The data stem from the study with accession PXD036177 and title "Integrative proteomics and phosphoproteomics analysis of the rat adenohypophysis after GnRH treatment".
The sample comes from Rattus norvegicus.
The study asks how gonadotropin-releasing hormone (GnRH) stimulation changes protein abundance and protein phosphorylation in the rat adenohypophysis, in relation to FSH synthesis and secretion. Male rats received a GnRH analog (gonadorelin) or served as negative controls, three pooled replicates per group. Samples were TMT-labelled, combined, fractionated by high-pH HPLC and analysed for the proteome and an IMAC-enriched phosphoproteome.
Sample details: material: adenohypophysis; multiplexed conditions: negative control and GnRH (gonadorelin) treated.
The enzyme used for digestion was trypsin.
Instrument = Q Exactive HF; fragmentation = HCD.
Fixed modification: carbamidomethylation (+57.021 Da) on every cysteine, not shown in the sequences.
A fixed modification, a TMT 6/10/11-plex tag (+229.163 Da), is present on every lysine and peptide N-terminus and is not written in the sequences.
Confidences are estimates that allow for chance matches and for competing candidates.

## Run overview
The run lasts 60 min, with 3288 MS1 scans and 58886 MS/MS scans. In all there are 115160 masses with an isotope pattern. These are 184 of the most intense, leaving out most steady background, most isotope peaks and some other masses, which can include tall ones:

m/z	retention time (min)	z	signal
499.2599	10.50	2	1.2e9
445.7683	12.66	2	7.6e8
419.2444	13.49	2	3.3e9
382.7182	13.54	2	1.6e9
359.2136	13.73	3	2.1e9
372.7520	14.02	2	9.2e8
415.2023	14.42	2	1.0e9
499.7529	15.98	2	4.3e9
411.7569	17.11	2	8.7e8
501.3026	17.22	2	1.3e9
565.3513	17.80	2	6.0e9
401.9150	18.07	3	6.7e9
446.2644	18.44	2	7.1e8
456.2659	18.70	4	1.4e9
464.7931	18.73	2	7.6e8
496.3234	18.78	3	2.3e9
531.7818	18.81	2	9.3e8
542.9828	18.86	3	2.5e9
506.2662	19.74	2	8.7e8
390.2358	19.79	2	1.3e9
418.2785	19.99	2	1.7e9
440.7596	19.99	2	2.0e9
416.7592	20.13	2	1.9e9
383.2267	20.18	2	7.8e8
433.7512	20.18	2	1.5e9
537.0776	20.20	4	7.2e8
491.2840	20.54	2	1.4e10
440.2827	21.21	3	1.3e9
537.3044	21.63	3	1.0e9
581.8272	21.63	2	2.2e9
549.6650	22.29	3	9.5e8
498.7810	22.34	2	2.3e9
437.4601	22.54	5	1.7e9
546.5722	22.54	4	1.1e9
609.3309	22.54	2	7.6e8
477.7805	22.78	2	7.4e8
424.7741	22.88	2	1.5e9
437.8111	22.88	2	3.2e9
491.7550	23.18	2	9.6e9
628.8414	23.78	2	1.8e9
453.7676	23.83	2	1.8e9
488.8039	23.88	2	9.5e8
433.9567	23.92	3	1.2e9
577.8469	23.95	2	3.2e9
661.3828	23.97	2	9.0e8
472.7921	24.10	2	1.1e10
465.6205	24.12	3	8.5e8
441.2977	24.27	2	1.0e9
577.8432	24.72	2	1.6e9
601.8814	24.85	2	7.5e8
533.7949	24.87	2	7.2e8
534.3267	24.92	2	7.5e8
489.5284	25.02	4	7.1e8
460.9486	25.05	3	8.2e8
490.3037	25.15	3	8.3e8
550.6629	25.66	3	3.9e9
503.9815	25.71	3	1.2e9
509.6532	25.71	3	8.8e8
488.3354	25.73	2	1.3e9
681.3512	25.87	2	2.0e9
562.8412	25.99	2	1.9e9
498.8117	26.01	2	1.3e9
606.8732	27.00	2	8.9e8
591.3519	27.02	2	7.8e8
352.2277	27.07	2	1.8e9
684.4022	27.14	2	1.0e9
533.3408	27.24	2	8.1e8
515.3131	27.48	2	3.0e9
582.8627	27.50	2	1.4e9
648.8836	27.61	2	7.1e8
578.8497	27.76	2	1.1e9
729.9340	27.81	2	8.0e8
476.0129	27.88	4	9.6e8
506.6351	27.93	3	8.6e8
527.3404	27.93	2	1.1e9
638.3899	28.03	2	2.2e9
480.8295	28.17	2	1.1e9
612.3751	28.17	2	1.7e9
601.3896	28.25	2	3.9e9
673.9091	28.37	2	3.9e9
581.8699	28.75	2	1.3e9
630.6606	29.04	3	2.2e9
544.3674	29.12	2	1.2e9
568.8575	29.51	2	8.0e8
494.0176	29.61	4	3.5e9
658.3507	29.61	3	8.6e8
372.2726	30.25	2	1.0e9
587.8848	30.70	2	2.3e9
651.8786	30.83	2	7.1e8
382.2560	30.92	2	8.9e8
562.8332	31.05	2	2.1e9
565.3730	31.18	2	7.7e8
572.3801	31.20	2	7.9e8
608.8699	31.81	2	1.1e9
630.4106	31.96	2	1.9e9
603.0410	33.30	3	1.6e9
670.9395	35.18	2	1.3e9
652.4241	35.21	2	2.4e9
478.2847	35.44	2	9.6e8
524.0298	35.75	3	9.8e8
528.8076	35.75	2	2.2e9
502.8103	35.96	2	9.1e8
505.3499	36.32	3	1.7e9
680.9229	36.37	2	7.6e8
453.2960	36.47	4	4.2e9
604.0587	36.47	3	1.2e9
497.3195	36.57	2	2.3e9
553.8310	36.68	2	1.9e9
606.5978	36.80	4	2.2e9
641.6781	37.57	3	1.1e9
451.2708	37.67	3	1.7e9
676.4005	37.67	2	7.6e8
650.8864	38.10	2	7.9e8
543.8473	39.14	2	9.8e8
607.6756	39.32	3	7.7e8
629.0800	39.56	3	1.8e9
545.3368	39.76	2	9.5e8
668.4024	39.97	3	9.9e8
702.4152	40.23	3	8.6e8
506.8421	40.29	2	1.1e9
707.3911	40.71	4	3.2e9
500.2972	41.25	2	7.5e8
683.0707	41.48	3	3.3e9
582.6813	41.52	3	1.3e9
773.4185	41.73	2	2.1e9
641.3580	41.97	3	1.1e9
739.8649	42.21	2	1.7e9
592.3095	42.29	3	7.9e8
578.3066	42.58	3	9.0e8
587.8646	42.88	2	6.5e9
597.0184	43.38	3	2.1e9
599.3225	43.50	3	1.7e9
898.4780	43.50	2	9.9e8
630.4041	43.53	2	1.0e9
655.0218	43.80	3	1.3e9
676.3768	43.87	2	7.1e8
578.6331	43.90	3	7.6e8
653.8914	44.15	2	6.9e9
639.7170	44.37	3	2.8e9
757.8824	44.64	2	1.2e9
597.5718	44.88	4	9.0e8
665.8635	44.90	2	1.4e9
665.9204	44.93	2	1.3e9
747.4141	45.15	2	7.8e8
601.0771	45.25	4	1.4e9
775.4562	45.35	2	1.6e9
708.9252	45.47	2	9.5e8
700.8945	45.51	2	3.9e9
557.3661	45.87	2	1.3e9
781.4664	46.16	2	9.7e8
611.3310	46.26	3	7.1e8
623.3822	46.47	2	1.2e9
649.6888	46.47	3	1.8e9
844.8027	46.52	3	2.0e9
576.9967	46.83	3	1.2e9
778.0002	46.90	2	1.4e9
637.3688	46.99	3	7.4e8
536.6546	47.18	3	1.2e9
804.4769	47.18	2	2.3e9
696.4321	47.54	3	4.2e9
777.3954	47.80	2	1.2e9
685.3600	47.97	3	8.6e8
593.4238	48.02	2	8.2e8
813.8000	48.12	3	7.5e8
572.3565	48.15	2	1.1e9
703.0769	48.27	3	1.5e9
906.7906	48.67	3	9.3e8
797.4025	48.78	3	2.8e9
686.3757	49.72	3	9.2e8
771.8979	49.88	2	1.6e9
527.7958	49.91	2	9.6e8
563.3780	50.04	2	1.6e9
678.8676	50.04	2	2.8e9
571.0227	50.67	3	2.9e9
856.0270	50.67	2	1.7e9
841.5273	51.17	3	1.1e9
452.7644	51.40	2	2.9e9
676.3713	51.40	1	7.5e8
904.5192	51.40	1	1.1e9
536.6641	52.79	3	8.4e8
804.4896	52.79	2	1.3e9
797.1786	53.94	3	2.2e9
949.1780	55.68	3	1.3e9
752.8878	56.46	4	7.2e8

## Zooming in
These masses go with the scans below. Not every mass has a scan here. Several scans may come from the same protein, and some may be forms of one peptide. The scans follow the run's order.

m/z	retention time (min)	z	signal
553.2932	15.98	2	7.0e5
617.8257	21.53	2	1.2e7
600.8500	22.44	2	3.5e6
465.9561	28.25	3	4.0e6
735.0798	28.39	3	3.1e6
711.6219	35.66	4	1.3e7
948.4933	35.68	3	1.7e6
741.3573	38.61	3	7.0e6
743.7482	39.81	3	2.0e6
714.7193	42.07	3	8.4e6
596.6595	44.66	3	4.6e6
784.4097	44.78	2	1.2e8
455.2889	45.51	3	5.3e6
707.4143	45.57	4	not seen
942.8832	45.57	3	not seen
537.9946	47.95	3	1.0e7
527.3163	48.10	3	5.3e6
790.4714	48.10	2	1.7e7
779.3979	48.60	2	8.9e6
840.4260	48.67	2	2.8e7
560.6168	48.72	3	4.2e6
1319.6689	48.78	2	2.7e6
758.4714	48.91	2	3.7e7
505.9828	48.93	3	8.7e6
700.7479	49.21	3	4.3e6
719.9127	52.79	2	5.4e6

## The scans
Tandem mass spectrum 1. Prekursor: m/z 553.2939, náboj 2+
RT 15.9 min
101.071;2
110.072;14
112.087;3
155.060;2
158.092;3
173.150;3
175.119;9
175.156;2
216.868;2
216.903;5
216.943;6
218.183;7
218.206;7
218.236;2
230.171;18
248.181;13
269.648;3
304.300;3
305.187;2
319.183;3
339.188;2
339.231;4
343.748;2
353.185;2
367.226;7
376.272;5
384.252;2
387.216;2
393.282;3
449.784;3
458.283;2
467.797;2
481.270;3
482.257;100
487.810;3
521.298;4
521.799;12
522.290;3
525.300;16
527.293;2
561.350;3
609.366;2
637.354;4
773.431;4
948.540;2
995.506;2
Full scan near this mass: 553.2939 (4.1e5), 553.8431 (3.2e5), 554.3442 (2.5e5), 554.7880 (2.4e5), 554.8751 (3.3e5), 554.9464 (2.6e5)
Suggested sequence: unknown

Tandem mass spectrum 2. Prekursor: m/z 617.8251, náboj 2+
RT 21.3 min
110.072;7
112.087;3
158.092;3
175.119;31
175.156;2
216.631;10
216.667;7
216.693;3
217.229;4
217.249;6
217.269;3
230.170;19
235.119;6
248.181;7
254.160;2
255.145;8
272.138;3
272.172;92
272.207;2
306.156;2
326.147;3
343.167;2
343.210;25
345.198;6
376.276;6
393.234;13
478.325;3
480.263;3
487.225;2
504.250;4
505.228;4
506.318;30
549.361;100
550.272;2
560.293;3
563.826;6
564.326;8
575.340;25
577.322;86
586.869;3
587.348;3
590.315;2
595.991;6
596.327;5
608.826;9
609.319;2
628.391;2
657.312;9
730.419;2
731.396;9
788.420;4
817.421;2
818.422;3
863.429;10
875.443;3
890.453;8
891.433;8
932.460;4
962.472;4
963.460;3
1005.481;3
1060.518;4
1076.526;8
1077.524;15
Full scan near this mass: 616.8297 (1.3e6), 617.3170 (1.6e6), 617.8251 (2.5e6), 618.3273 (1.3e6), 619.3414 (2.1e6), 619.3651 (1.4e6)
Suggested sequence: DCLIGSGQR
Estimated probability: 0.90
Alternative assignments: none
Matched peaks: 175.119: y1 | 230.170: cleaved tag | 608.826: p-H2O 2+ | 731.396: b4 | 890.453: y8 | 345.198: b1 | 788.420: b5 | 1060.518: b8 | 505.228: b2 | 504.250: y5 | 932.460: b7 | 112.087: imm R-NH3 | 158.092: y1-NH3 | 875.443: b6 | 609.319: p-NH3 2+ | 487.225: b2-H2O | 590.315: a3 | 730.419: y7 | 343.167: y3-NH3

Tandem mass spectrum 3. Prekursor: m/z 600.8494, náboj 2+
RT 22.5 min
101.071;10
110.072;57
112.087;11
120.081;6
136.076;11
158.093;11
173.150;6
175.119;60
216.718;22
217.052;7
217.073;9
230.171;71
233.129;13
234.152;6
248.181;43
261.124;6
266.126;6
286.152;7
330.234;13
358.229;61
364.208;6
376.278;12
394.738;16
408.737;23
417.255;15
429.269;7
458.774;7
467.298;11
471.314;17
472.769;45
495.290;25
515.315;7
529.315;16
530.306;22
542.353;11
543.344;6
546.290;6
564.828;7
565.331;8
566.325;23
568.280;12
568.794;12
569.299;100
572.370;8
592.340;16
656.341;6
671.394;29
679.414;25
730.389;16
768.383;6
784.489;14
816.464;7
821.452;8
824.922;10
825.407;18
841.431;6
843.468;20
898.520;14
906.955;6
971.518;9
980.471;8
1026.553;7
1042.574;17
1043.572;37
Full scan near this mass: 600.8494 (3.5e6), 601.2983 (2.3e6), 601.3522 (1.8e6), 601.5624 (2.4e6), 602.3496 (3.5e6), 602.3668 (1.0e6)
Suggested sequence: QIAELNQR
Estimated probability: 0.99
Alternative assignments: none
Matched peaks: 230.171: cleaved tag | 358.229: b1 | 175.119: y1 | 671.394: b4 | 530.306: y4 | 843.468: y7 | 471.314: b2 | 592.340: p-NH3 2+ | 730.389: y6 | 898.520: b6 | 330.234: a1 | 158.093: y1-NH3 | 112.087: imm R-NH3 | 542.353: b3 | 101.071: imm Q | 286.152: y2-NH3

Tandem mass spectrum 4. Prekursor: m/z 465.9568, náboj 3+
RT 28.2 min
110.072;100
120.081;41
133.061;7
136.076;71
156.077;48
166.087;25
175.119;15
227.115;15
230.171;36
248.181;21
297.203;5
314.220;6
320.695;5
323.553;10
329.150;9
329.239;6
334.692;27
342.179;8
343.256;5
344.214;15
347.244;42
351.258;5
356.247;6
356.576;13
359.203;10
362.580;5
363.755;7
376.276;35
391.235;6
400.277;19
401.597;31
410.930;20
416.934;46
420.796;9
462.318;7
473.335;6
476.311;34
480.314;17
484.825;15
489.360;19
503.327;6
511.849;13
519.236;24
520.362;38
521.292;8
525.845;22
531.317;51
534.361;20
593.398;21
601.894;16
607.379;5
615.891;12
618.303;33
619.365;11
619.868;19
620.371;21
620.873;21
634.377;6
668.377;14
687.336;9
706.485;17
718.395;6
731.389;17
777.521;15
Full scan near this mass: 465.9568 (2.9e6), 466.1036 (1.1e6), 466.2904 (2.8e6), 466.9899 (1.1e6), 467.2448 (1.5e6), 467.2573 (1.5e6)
Suggested sequence: KRPQVYF
Estimated probability: 0.85
Alternative assignments: none
Matched peaks: 136.076: imm Y | 120.081: imm F | 230.171: cleaved tag | 476.311: b4-NH3 2+ | 166.087: y1 | 525.845: b5-NH3 2+ | 534.361: b5 2+ | 484.825: b4 2+ | 615.891: b6 2+ | 329.150: y2 | 420.796: b3 2+ | 363.755: b2-NH3 2+ | 607.379: b6-NH3 2+
Probable co-eluting peptide: VAMHLVCPSR, 3+, precursor 466.92. Ions: 175.119: y1 | 359.203: y3 | 400.277: b2 | 519.236: y4 | 531.317: b3 | 618.303: y5 | 668.377: b4 | 731.389: y6

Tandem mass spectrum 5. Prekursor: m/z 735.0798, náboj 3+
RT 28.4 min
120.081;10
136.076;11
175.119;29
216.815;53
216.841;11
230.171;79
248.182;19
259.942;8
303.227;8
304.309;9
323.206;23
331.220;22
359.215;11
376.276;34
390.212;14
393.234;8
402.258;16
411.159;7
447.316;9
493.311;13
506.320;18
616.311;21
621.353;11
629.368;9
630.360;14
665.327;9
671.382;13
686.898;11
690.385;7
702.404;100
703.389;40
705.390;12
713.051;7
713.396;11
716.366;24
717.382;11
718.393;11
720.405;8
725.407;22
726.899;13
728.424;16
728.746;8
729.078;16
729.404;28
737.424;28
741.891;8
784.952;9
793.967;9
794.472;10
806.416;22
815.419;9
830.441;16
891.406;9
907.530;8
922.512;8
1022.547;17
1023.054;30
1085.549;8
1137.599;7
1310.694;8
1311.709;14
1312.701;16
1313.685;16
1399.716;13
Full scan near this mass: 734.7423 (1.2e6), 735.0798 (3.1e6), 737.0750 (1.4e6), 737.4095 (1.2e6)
Suggested sequence: ESKPSGNTLTLPETNR at M+1
Estimated probability: 0.99
Alternative assignments: none
Matched peaks: 230.171: cleaved tag | 175.119: y1 | 737.424: b10 2+ | 331.220: a1 | 616.311: y5 | 728.424: b10-H2O 2+ | 830.441: y7 | 402.258: b3 2+ | 729.078: p-NH3 3+ | 390.212: y3 | 630.360: b8 2+ | 1399.716: y13 | 686.898: b9 2+ | 359.215: b1 | 621.353: b8-H2O 2+ | 794.472: b11 2+ 13C | 784.952: b11-H2O 2+ | 793.967: b11 2+ | 922.512: y15 2+ | 728.746: p-H2O 3+

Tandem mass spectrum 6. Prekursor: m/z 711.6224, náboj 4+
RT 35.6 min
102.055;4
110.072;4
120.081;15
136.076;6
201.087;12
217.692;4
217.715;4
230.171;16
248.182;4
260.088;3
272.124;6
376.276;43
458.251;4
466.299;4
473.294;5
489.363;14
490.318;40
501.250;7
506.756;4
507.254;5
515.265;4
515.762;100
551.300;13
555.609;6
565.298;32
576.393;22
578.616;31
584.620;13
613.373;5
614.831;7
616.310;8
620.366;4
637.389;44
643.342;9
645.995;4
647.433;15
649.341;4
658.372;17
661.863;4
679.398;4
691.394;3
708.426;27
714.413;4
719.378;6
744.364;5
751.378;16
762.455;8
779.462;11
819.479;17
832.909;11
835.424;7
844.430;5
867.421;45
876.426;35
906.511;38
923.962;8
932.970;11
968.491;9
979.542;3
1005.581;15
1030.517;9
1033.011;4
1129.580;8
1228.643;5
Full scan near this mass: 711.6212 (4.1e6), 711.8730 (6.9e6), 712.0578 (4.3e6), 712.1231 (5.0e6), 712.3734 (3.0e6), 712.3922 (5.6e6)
Suggested sequence: NKHM[Oxidation]NADTDYSIAEAAFNK
Estimated probability: 0.99
Alternative assignments: none
Matched peaks: 867.421: b11-H2O 2+ | 637.389: y3 | 376.276: y1 | 490.318: y2 | 876.426: b11 2+ | 708.426: y4 | 751.378: b9 2+ | 230.171: cleaved tag | 120.081: imm F | 584.620: b11 3+ | 201.087: int AE | 779.462: y5 | 832.909: b10 2+ | 932.970: b12 2+ | 968.491: b13 2+ | 643.342: b7 2+ | 923.962: b12-H2O 2+ | 501.250: b9 3+ | 555.609: b10 3+ | 136.076: imm Y | 272.124: int AEA | 473.294: y2-NH3 | 102.055: imm E | 1033.011: b14 2+ | 645.995: b13 3+ | 620.366: y3-NH3 | 110.072: imm H | 691.394: y4-NH3 | 979.542: y7
Probable co-eluting peptide: VHFTSNDVVSGDASIK, 3+, precursor 712.06. Ions: 466.299: b2 | 489.363: y2 | 576.393: y3 | 647.433: y4 | 714.413: b4 | 762.455: y5 | 819.479: y6 | 906.511: y7 | 1005.581: y8 | 1030.517: b7 | 1129.580: b8

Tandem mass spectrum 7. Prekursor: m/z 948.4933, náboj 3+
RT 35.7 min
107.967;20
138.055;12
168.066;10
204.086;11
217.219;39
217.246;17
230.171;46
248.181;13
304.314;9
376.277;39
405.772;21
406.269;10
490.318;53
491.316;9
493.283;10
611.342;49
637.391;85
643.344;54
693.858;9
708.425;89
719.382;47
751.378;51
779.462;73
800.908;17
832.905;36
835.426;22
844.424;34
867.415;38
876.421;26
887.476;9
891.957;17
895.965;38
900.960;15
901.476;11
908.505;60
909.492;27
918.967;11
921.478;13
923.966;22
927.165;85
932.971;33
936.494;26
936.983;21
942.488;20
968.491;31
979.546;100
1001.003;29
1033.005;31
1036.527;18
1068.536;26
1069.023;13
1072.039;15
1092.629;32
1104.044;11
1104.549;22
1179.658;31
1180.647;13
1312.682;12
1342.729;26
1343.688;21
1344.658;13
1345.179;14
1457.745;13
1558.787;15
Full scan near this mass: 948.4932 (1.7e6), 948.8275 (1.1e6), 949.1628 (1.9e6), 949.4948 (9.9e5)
Same neutral mass as scan 6, in a different charge state and at about the same time. Recurring here: scan 6's b13 2+, b14 2+, y1, y2, y3, y4, y5 and y7.
Suggested sequence: NKHM[Oxidation]NADTDYSIAEAAFNK
Estimated probability: 0.99
Alternative assignments: none
Matched peaks: 979.546: y7 | 708.425: y4 | 927.165: p-CH4SO 3+ | 637.391: y3 | 779.462: y5 | 908.505: y6 | 643.344: b7 2+ | 490.318: y2 | 751.378: b9 2+ | 230.171: cleaved tag | 376.277: y1 | 867.415: b11-H2O 2+ | 832.905: b10 2+ | 932.971: b12 2+ | 1092.629: y8 | 1033.005: b14 2+ | 968.491: b13 2+ | 1179.658: y9 | 1068.536: b15 2+ | 1342.729: y10 | 876.421: b11 2+ | 1104.549: b16 2+ 13C | 923.966: b12-H2O 2+ | 942.488: p-H2O 3+ | 1558.787: y12 | 1457.745: y11 | 1104.044: b16 2+ | 493.283: b4 2+ | 693.858: b8 2+

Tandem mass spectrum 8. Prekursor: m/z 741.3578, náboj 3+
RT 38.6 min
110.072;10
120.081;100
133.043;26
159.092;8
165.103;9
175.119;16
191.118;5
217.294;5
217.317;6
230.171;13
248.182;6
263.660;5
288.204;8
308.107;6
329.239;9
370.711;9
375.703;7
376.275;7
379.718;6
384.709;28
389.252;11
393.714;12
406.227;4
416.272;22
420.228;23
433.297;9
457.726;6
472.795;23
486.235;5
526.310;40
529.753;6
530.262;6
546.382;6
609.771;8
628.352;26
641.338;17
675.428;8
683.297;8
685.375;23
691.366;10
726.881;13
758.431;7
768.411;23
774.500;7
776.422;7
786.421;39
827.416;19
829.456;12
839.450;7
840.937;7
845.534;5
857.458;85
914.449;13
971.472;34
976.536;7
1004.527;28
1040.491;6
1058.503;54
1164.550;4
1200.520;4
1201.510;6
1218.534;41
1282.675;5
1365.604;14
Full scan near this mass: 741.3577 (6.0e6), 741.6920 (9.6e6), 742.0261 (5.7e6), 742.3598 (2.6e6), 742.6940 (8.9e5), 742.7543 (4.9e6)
Suggested sequence: VSPDGTAFCSGSWDHTLR
Estimated probability: 0.99
Alternative assignments: none
Matched peaks: 120.081: imm F | 857.458: b7 | 1058.503: y9 | 1218.534: y10 | 526.310: y4 | 786.421: b6 | 971.472: y8 | 1004.527: b8 | 133.043: imm C(cam) | 628.352: b4 | 768.411: b6-H2O | 685.375: b5 | 416.272: b2 | 827.416: y6 | 641.338: y5 | 175.119: y1 | 1365.604: y11 | 230.171: cleaved tag | 914.449: y7 | 389.252: y3 | 110.072: imm H | 329.239: b1 | 609.771: y10 2+ | 159.092: imm W | 288.204: y2 | 758.431: a6 | 976.536: a8 | 839.450: b7-H2O | 1040.491: y9-H2O | 529.753: y9 2+ | 308.107: int FC | 1201.510: y10-NH3 | 457.726: y7 2+ | 263.660: y4 2+ | 486.235: y8 2+ | 1200.520: y10-H2O | 1164.550: b9

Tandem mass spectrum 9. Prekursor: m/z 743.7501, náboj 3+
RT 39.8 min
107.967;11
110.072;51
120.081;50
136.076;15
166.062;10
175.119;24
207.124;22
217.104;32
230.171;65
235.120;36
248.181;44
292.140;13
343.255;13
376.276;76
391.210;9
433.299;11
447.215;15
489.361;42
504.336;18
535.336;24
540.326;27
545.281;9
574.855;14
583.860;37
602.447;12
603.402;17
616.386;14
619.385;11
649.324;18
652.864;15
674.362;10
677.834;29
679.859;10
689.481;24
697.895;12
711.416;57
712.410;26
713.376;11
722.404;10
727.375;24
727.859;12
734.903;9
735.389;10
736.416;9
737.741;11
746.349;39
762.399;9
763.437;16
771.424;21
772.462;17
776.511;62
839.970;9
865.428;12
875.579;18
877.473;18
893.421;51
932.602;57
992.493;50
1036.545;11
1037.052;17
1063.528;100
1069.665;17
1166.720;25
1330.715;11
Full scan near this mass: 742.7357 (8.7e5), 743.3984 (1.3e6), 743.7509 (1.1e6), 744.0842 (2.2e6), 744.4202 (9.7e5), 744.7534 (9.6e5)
Suggested sequence: EGESNFVAPHGVSSIIK
Estimated probability: 0.99
Alternative assignments: none
Matched peaks: 1063.528: b8 | 376.276: y1 | 230.171: cleaved tag | 776.511: y5 | 932.602: y7 | 110.072: imm H | 893.421: b6 | 992.493: b7 | 120.081: imm F | 489.361: y2 | 746.349: b5 | 583.860: y9 2+ | 235.120: int PH | 677.834: b11 2+ | 1166.720: y9 | 535.336: y8 2+ | 689.481: y4 | 727.375: b12 2+ | 207.124: int PH-CO | 875.579: y6 | 649.324: b10 2+ | 1069.665: y8 | 574.855: y9-H2O 2+ | 292.140: int PHG | 602.447: y3 | 865.428: a6 | 619.385: y10 2+ | 737.741: p-H2O 3+ | 545.281: b3 | 391.210: int PHGV

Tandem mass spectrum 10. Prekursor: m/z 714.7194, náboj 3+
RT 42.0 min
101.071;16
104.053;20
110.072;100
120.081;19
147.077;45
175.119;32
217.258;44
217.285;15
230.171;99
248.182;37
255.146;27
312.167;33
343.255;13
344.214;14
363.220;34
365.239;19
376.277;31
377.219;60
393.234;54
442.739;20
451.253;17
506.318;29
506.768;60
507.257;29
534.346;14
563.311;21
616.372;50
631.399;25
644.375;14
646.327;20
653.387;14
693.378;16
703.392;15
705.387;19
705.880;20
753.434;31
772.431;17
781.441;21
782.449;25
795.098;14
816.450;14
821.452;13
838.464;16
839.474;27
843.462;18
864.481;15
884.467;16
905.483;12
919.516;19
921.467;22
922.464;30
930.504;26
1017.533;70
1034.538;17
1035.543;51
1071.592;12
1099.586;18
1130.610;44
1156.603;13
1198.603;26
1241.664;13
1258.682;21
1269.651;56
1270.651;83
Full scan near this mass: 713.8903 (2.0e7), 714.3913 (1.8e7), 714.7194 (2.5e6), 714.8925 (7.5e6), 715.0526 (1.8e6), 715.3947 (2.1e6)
Suggested sequence: ILCHMQLSSAQVEQLR
Estimated probability: 0.99
Alternative assignments: none
Matched peaks: 110.072: imm H | 230.171: cleaved tag | 1017.533: y9 | 377.219: b4 2+ | 506.768: b6 2+ | 616.372: b3 | 1130.610: y10 | 175.119: y1 | 753.434: b4 | 930.504: y8 | 563.311: b7 2+ | 1258.682: y11 | 442.739: b5 2+ | 104.053: imm M | 843.462: y7 | 772.431: y6 | 884.467: b5 | 101.071: imm Q | 644.375: y5 | 1241.664: y11-NH3 | 343.255: b1

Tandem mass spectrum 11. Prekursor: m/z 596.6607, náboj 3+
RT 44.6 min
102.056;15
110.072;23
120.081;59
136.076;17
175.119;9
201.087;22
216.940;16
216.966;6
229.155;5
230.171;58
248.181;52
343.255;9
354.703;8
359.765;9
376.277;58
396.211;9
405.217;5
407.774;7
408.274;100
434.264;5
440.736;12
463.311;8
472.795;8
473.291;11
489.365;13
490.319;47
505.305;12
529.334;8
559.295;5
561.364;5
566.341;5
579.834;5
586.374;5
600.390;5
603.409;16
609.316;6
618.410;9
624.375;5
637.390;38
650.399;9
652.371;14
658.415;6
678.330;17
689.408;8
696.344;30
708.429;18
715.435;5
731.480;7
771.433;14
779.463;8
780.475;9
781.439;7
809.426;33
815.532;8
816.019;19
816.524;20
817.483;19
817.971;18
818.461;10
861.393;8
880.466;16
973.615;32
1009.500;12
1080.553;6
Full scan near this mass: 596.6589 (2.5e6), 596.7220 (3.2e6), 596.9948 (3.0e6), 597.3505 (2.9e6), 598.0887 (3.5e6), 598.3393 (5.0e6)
Against scan 7, this peptide measures about 1055.50 Da lighter. Shared peaks include that scan's y1, y2, y3, y4 and y5.
Suggested sequence: TDYSIAEAAFNK
Estimated probability: 0.99
Alternative assignments: none
Matched peaks: 120.081: imm F | 376.277: y1 | 230.171: cleaved tag | 490.319: y2 | 637.390: y3 | 809.426: b5 | 696.344: b4 | 708.429: y4 | 678.330: b4-H2O | 136.076: imm Y | 880.466: b6 | 102.056: imm E | 1009.500: b7 | 473.291: y2-NH3 | 779.463: y5 | 781.439: a5 | 1080.553: b8 | 609.316: b3

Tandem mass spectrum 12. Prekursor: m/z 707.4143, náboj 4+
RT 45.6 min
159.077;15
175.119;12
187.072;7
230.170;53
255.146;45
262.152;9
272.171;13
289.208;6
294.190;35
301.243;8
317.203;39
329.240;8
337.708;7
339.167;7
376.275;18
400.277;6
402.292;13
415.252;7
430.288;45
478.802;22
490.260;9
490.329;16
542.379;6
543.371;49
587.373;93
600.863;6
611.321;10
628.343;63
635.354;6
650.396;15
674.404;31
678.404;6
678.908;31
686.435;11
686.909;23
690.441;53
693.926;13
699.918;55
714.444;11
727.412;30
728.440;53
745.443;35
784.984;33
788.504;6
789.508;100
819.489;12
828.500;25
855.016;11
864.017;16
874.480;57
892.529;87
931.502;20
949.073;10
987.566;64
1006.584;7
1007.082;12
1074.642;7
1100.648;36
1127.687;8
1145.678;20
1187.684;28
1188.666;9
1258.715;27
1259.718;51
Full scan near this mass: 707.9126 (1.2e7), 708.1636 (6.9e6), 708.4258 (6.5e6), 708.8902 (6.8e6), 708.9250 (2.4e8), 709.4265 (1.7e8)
Suggested sequence: GQPSKPFVGVLSAGINAASPNK
Estimated probability: 0.90
Alternative assignments: none
Matched peaks: 587.373: y3 | 892.529: b14 2+ | 230.170: cleaved tag | 728.440: b10 2+ | 745.443: y5 | 294.190: y3 2+ | 784.984: b11 2+ | 678.908: b9 2+ | 674.404: y4 | 727.412: y13-NH3 2+ | 828.500: b12 2+ | 478.802: b5 2+ | 376.275: y1 | 864.017: b13 2+ | 650.396: b8 2+ | 819.489: b12-H2O 2+ | 855.016: b13-H2O 2+ | 949.073: b15 2+ | 337.708: y4 2+ | 415.252: b2 | 600.863: b7 2+

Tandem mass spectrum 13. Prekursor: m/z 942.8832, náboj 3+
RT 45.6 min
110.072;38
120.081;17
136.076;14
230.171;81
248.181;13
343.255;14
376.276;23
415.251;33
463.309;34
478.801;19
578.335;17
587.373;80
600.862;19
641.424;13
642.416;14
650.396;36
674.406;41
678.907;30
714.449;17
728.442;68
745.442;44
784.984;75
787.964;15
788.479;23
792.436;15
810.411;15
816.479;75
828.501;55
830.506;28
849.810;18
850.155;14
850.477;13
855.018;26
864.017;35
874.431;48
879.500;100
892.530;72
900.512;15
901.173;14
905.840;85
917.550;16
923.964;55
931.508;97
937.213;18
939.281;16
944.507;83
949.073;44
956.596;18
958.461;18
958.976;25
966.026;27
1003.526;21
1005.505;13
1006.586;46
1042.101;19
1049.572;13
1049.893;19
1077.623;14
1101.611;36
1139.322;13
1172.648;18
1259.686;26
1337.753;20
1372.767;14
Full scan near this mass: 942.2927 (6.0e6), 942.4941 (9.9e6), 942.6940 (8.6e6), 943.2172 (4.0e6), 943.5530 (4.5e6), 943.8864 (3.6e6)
Same neutral mass as scan 12, in a different charge state and at about the same time. The peaks in common include that scan's b12 2+, b13 2+, b14 2+, b15 2+, y1, y3, y4 and y5.
Suggested sequence: GQPSKPFVGVLSAGINAASPNK
Estimated probability: 0.90
Alternative assignments: none
Matched peaks: 230.171: cleaved tag | 587.373: y3 | 816.479: y6 | 784.984: b11 2+ | 892.530: b14 2+ | 728.442: b10 2+ | 828.501: b12 2+ | 949.073: b15 2+ | 745.442: y5 | 674.406: y4 | 650.396: b8 2+ | 864.017: b13 2+ | 415.251: b2 | 678.907: b9 2+ | 855.018: b13-H2O 2+ | 376.276: y1 | 600.862: b7 2+ | 478.801: b5 2+ | 937.213: p-NH3 3+ | 956.596: b5 | 120.081: imm F

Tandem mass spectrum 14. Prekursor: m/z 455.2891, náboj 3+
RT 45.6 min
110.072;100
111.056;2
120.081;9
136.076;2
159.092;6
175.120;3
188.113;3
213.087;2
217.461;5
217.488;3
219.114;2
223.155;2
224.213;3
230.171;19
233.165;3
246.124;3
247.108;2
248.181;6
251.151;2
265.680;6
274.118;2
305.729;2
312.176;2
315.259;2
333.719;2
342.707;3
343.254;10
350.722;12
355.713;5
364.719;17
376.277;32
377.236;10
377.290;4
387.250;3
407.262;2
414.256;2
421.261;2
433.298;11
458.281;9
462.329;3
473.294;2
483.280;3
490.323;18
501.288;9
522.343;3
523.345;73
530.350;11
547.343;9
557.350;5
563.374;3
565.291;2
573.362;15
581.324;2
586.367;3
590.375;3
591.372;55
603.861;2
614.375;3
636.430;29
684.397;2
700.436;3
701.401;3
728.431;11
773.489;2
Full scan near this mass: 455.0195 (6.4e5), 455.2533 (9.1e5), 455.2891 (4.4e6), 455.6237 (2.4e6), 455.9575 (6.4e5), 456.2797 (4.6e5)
Suggested sequence: FITHLFK
Estimated probability: 0.99
Alternative assignments: none
Matched peaks: 110.072: imm H | 523.345: y2 | 591.372: b3 | 376.277: y1 | 636.430: y3 | 230.171: cleaved tag | 490.323: b2 | 364.719: b4 2+ | 573.362: b3-H2O | 728.431: b4 | 377.236: b1 | 120.081: imm F | 355.713: b4-H2O 2+ | 700.436: a4 | 462.329: a2 | 563.374: a3 | 387.250: y4 2+ | 223.155: int HL-CO | 251.151: int HL | 421.261: b5 2+ | 773.489: y4

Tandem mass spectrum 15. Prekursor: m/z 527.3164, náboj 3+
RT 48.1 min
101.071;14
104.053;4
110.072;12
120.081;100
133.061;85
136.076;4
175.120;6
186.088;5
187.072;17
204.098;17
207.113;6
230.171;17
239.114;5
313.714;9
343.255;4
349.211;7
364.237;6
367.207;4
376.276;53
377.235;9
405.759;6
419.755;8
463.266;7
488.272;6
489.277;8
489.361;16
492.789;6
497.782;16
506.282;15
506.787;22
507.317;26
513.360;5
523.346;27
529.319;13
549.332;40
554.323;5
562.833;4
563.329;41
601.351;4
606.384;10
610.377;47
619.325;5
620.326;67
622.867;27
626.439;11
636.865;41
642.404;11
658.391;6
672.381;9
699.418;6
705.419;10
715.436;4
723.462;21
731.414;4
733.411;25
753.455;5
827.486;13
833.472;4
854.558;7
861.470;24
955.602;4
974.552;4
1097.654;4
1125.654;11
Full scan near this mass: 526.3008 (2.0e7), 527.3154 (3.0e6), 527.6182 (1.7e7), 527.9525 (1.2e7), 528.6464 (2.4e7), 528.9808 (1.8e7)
Suggested sequence: VEALGQFVMK
Estimated probability: 0.99
Alternative assignments: none
Matched peaks: 120.081: imm F | 376.276: y1 | 507.317: y2 | 230.171: cleaved tag | 101.071: imm Q | 827.486: b6 | 529.319: b3 | 642.404: b4 | 606.384: y3 | 377.235: y4 2+ | 753.455: y4 | 104.053: imm M | 974.552: b7

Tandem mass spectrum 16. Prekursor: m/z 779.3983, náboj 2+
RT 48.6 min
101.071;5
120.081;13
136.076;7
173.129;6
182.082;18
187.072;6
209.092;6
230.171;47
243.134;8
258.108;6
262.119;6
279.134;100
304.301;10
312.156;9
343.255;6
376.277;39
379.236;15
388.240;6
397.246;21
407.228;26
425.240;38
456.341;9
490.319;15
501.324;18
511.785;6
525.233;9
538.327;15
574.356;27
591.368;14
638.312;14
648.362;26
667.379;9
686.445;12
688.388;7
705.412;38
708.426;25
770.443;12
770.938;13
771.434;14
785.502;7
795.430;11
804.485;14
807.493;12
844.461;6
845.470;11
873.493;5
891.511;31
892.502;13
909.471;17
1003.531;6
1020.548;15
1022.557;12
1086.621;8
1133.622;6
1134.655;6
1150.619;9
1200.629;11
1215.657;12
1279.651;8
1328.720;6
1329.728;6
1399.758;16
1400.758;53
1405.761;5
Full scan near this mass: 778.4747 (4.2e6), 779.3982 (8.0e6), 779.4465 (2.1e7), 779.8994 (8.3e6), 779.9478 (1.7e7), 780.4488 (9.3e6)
Suggested sequence: SALM[Oxidation]FNLQEPY
Estimated probability: 0.99
Alternative assignments: none
Matched peaks: 279.134: y2 | 230.171: cleaved tag | 648.362: b4 | 182.082: y1 | 501.324: b3 | 909.471: b6 | 120.081: imm F | 1215.657: b9-CH4SO | 1022.557: b7 | 845.470: b6-CH4SO | 795.430: b5 | 1150.619: b8 | 1086.621: b8-CH4SO | 1279.651: b9 | 136.076: imm Y | 388.240: b2 | 101.071: imm Q

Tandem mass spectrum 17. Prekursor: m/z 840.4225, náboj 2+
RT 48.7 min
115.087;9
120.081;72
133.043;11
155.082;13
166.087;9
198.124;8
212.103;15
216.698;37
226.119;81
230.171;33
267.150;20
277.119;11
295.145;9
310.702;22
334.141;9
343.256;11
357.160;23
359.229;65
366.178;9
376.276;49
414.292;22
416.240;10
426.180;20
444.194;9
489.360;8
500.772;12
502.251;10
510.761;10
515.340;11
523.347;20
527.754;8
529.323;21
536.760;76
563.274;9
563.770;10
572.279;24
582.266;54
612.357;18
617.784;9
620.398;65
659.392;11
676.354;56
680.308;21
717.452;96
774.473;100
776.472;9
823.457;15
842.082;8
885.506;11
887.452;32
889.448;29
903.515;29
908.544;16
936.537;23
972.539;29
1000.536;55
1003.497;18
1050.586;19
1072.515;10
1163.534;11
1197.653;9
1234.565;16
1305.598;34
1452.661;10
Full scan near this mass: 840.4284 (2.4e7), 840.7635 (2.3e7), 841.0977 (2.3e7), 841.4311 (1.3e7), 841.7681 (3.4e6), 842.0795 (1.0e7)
Suggested sequence: GEIM[Oxidation]PNIPQMSAF
Estimated probability: 0.99
Alternative assignments: none
Matched peaks: 120.081: imm F | 676.354: b4 | 1000.536: b7 | 230.171: cleaved tag | 887.452: b6 | 972.539: a7 | 936.537: b7-CH4SO | 529.323: b3 | 680.308: y6 | 612.357: b4-CH4SO | 823.457: b6-CH4SO | 416.240: b2 | 166.087: y1

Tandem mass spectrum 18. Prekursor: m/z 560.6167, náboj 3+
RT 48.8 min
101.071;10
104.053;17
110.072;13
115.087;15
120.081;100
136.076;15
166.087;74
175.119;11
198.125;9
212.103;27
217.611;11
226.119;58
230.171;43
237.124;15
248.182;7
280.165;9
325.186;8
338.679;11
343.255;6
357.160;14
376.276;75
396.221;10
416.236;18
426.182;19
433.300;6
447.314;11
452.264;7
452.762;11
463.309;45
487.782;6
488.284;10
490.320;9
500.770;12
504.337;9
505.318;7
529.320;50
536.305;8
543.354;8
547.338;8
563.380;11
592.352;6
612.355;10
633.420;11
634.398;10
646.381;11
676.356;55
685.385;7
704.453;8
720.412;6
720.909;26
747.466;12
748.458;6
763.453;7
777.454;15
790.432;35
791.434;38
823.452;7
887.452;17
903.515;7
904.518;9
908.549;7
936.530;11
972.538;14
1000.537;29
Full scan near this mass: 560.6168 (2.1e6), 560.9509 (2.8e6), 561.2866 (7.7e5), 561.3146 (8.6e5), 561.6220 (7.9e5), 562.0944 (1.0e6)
Same neutral mass as scan 17, in a different charge state and at about the same time. Shared peaks include scan 17's b2, b3, b4, b6, b7 and y1.
Suggested sequence: GEIM[Oxidation]PNIPQMSAF
Estimated probability: 0.99
Alternative assignments: none
Matched peaks: 120.081: imm F | 166.087: y1 | 676.356: b4 | 529.320: b3 | 230.171: cleaved tag | 1000.537: b7 | 416.236: b2 | 887.452: b6 | 104.053: imm M | 237.124: y2 | 972.538: a7 | 357.160: int PQM | 612.355: b4-CH4SO | 101.071: imm Q | 325.186: int PNI | 823.452: b6-CH4SO

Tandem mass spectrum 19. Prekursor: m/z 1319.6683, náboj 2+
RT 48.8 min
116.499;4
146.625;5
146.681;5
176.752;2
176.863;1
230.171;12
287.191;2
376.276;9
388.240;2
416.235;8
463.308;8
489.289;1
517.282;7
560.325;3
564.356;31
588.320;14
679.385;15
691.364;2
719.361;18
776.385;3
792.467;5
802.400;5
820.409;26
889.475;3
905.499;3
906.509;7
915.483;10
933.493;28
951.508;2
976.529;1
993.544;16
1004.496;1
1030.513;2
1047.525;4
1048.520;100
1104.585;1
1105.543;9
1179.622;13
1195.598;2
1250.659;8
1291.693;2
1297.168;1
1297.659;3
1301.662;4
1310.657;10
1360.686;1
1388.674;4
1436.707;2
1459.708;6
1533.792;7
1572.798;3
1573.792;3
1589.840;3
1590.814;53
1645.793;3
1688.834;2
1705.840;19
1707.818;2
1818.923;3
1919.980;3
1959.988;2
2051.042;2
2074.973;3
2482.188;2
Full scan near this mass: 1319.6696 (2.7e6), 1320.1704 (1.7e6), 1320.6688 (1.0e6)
Suggested sequence: GETAMTIN[Deamidated]GPWAWSNIDTSK
Estimated probability: 0.99
Alternative assignments: none
Matched peaks: 1048.520: b8 | 1590.814: y12 | 564.356: y3 | 933.493: b7 | 820.409: b6 | 1705.840: y13 | 719.361: b5 | 993.544: y7 | 679.385: y4 | 588.320: b4 | 1179.622: y8 | 230.171: cleaved tag | 915.483: b7-H2O | 1310.657: p-H2O 2+ | 1105.543: b9 | 376.276: y1 | 416.235: b2 | 463.308: y2 | 1250.659: y9 | 906.509: y6 | 1533.792: y11 | 517.282: b3 | 1459.708: b12 | 792.467: y5 | 802.400: b6-H2O | 1388.674: b11 | 1919.980: y15 | 2074.973: b17 | 905.499: a7 | 560.325: a4 | 1573.792: y12-NH3 | 1818.923: y14 | 1645.793: b13 | 1572.798: y12-H2O | 691.364: a5 | 1030.513: b8-H2O | 287.191: b1 | 388.240: a2 | 489.289: a3 | 1360.686: a11

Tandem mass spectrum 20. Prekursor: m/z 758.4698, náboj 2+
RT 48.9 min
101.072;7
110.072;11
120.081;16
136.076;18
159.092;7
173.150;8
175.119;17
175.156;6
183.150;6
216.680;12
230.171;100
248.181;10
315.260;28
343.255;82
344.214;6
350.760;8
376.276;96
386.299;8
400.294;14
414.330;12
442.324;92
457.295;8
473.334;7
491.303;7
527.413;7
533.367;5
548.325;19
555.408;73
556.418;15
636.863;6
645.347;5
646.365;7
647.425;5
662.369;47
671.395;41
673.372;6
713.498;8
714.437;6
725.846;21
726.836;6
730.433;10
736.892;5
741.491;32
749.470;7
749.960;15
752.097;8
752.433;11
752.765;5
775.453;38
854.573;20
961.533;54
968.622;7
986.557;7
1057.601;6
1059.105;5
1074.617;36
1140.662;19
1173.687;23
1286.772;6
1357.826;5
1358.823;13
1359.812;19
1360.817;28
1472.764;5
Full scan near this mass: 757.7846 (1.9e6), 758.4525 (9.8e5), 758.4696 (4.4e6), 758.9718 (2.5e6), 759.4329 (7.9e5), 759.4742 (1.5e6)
Suggested sequence: LVIWINGDK
Estimated probability: 0.99
Alternative assignments: none
Matched peaks: 230.171: cleaved tag | 376.276: y1 | 442.324: b2 | 343.255: b1 | 555.408: b3 | 961.533: y6 | 662.369: y4 | 775.453: y5 | 1074.617: y7 | 741.491: b4 | 315.260: a1 | 1173.687: y8 | 854.573: b5 | 548.325: y3 | 1140.662: b8 | 749.960: p-NH3 2+ | 414.330: a2 | 713.498: a4 | 749.470: p-H2O 2+ | 491.303: y2 | 968.622: b6 | 527.413: a3 | 159.092: imm W | 645.347: y4-NH3

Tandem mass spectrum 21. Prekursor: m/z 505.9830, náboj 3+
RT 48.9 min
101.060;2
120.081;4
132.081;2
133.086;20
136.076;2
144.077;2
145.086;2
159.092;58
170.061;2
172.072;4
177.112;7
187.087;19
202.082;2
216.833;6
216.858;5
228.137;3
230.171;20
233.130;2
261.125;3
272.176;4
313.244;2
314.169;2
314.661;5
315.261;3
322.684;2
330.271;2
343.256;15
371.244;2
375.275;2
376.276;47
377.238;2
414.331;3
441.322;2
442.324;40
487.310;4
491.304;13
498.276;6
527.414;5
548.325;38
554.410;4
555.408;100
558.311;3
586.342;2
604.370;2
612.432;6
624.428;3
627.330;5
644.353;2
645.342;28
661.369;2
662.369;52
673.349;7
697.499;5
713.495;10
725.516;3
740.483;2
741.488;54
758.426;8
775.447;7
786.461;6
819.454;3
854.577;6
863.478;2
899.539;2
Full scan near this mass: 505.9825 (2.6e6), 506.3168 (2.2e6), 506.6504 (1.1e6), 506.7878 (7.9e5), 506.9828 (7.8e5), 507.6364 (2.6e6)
The same neutral mass as scan 20, at another charge and at about the same time. The peaks in common include scan 20's b3, b4, b5, y1, y2, y3, y4 and y5.
Suggested sequence: LVIWINGDK
Estimated probability: 0.99
Alternative assignments: none
Matched peaks: 555.408: b3 | 159.092: imm W | 741.488: b4 | 662.369: y4 | 376.276: y1 | 442.324: b2 | 548.325: y3 | 645.342: y4-NH3 | 230.171: cleaved tag | 343.256: b1 | 491.304: y2 | 713.495: a4 | 758.426: y5-NH3 | 775.447: y5 | 854.577: b5 | 527.414: a3 | 172.072: int NG | 315.261: a1 | 228.137: int IN | 414.331: a2 | 144.077: int NG-CO | 644.353: y4-H2O | 322.684: y4-H2O 2+

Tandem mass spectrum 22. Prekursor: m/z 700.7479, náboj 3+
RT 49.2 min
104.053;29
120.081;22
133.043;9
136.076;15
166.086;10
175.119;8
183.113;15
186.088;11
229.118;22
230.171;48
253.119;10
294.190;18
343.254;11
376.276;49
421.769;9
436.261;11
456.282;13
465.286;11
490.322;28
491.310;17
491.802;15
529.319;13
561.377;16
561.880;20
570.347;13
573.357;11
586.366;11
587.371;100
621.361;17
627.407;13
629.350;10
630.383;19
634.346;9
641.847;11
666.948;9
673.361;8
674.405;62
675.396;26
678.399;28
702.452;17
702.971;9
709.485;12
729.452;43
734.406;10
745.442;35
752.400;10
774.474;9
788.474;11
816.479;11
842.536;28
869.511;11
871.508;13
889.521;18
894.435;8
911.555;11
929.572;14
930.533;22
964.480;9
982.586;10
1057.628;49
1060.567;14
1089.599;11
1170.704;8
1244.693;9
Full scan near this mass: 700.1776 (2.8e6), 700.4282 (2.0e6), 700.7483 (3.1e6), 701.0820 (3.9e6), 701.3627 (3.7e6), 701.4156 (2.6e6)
Against scan 13, the neutral mass is about 726.41 Da lighter. The peaks in common include that scan's y1, y3, y4, y5 and y6.
Suggested sequence: PFVGVLSAGINAASPNK
Estimated probability: 0.99
Alternative assignments: none
Matched peaks: 587.371: y3 | 674.405: y4 | 376.276: y1 | 1057.628: b9 | 230.171: cleaved tag | 729.452: b5 | 745.442: y5 | 842.536: b6 | 490.322: y2 | 120.081: imm F | 930.533: y7 | 630.383: b4 | 294.190: y3 2+ | 929.572: b7 | 570.347: y3-NH3 | 456.282: b2-H2O | 911.555: b7-H2O | 573.357: b3 | 186.088: int NA | 816.479: y6 | 982.586: b8-H2O | 1170.704: b10

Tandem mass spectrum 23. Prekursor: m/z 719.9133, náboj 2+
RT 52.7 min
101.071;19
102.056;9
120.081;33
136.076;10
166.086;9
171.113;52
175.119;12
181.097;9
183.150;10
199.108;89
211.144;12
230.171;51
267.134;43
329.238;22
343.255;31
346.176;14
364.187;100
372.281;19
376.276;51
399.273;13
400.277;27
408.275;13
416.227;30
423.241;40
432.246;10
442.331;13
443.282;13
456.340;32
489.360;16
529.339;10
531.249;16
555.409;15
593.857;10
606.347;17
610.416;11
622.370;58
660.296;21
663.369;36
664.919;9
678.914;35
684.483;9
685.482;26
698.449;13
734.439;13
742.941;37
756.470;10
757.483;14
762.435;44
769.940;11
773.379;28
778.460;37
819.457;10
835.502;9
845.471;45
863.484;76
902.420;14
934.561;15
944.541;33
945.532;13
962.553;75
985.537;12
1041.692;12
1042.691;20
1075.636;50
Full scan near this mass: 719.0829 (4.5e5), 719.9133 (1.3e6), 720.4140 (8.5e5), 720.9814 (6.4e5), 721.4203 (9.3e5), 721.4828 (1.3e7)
Suggested sequence: VNYGVTVLPTF
Estimated probability: 0.99
Alternative assignments: none
Matched peaks: 364.187: y3 | 863.484: b6 | 962.553: b7 | 230.171: cleaved tag | 1075.636: b8 | 845.471: b6-H2O | 762.435: b5 | 267.134: y2 | 663.369: b4 | 120.081: imm F | 944.541: b7-H2O | 329.238: b1 | 606.347: b3 | 934.561: a7 | 346.176: y3-H2O | 734.439: a5 | 443.282: b2 | 945.532: b7-NH3 | 136.076: imm Y | 166.086: y1

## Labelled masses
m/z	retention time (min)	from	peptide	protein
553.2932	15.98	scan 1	unknown	-
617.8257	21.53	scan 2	DCLIGSGQR	Eif2b3
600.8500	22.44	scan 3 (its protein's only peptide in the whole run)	QIAELNQR	Tbc1d2 (rests on one peptide)
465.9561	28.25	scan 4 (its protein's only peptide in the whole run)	KRPQVYF	Reep3 (rests on one peptide)
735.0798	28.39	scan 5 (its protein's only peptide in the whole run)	ESKPSGNTLTLPETNR at M+1	Kdm6a (rests on one peptide)
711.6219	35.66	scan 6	NKHM[Oxidation]NADTDYSIAEAAFNK	malE
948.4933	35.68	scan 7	NKHM[Oxidation]NADTDYSIAEAAFNK	malE
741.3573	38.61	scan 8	VSPDGTAFCSGSWDHTLR	Gnb5
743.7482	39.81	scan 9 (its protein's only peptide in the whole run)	EGESNFVAPHGVSSIIK	Rnls (rests on one peptide)
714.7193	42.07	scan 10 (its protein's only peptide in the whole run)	ILCHMQLSSAQVEQLR	Tm9sf1 (rests on one peptide)
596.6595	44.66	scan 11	TDYSIAEAAFNK	malE
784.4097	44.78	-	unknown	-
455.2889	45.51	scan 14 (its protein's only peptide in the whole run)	FITHLFK	Vps53 (rests on one peptide)
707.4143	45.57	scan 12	GQPSKPFVGVLSAGINAASPNK	malE
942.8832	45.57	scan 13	GQPSKPFVGVLSAGINAASPNK	malE
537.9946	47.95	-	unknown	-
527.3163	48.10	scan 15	VEALGQFVMK	Gnb5
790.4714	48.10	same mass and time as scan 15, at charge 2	VEALGQFVMK	Gnb5
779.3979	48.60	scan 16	SALM[Oxidation]FNLQEPY	malE
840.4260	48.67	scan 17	GEIM[Oxidation]PNIPQMSAF	malE
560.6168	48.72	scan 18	GEIM[Oxidation]PNIPQMSAF	malE
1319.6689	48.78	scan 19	GETAMTIN[Deamidated]GPWAWSNIDTSK	malE
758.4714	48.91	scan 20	LVIWINGDK	malE
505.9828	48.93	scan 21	LVIWINGDK	malE
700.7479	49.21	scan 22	PFVGVLSAGINAASPNK	malE
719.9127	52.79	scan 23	VNYGVTVLPTF	malE

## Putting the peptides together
- Scans 6, 7, 11, 12, 13, 16, 17, 18, 19, 20, 21, 22 and 23: 9 peptides of Maltose/maltodextrin-binding periplasmic protein (malE, P0AEX9, Escherichia coli). These scans cover residues 33-41, 171-181, 227-276, 278-299 and 353-365 of its 396 residues.
- Scans 8 and 15: 2 peptides of Guanine nucleotide-binding protein subunit beta-5 (Gnb5, P62882). These scans cover residues 45-54 and 333-350 of its 353 residues.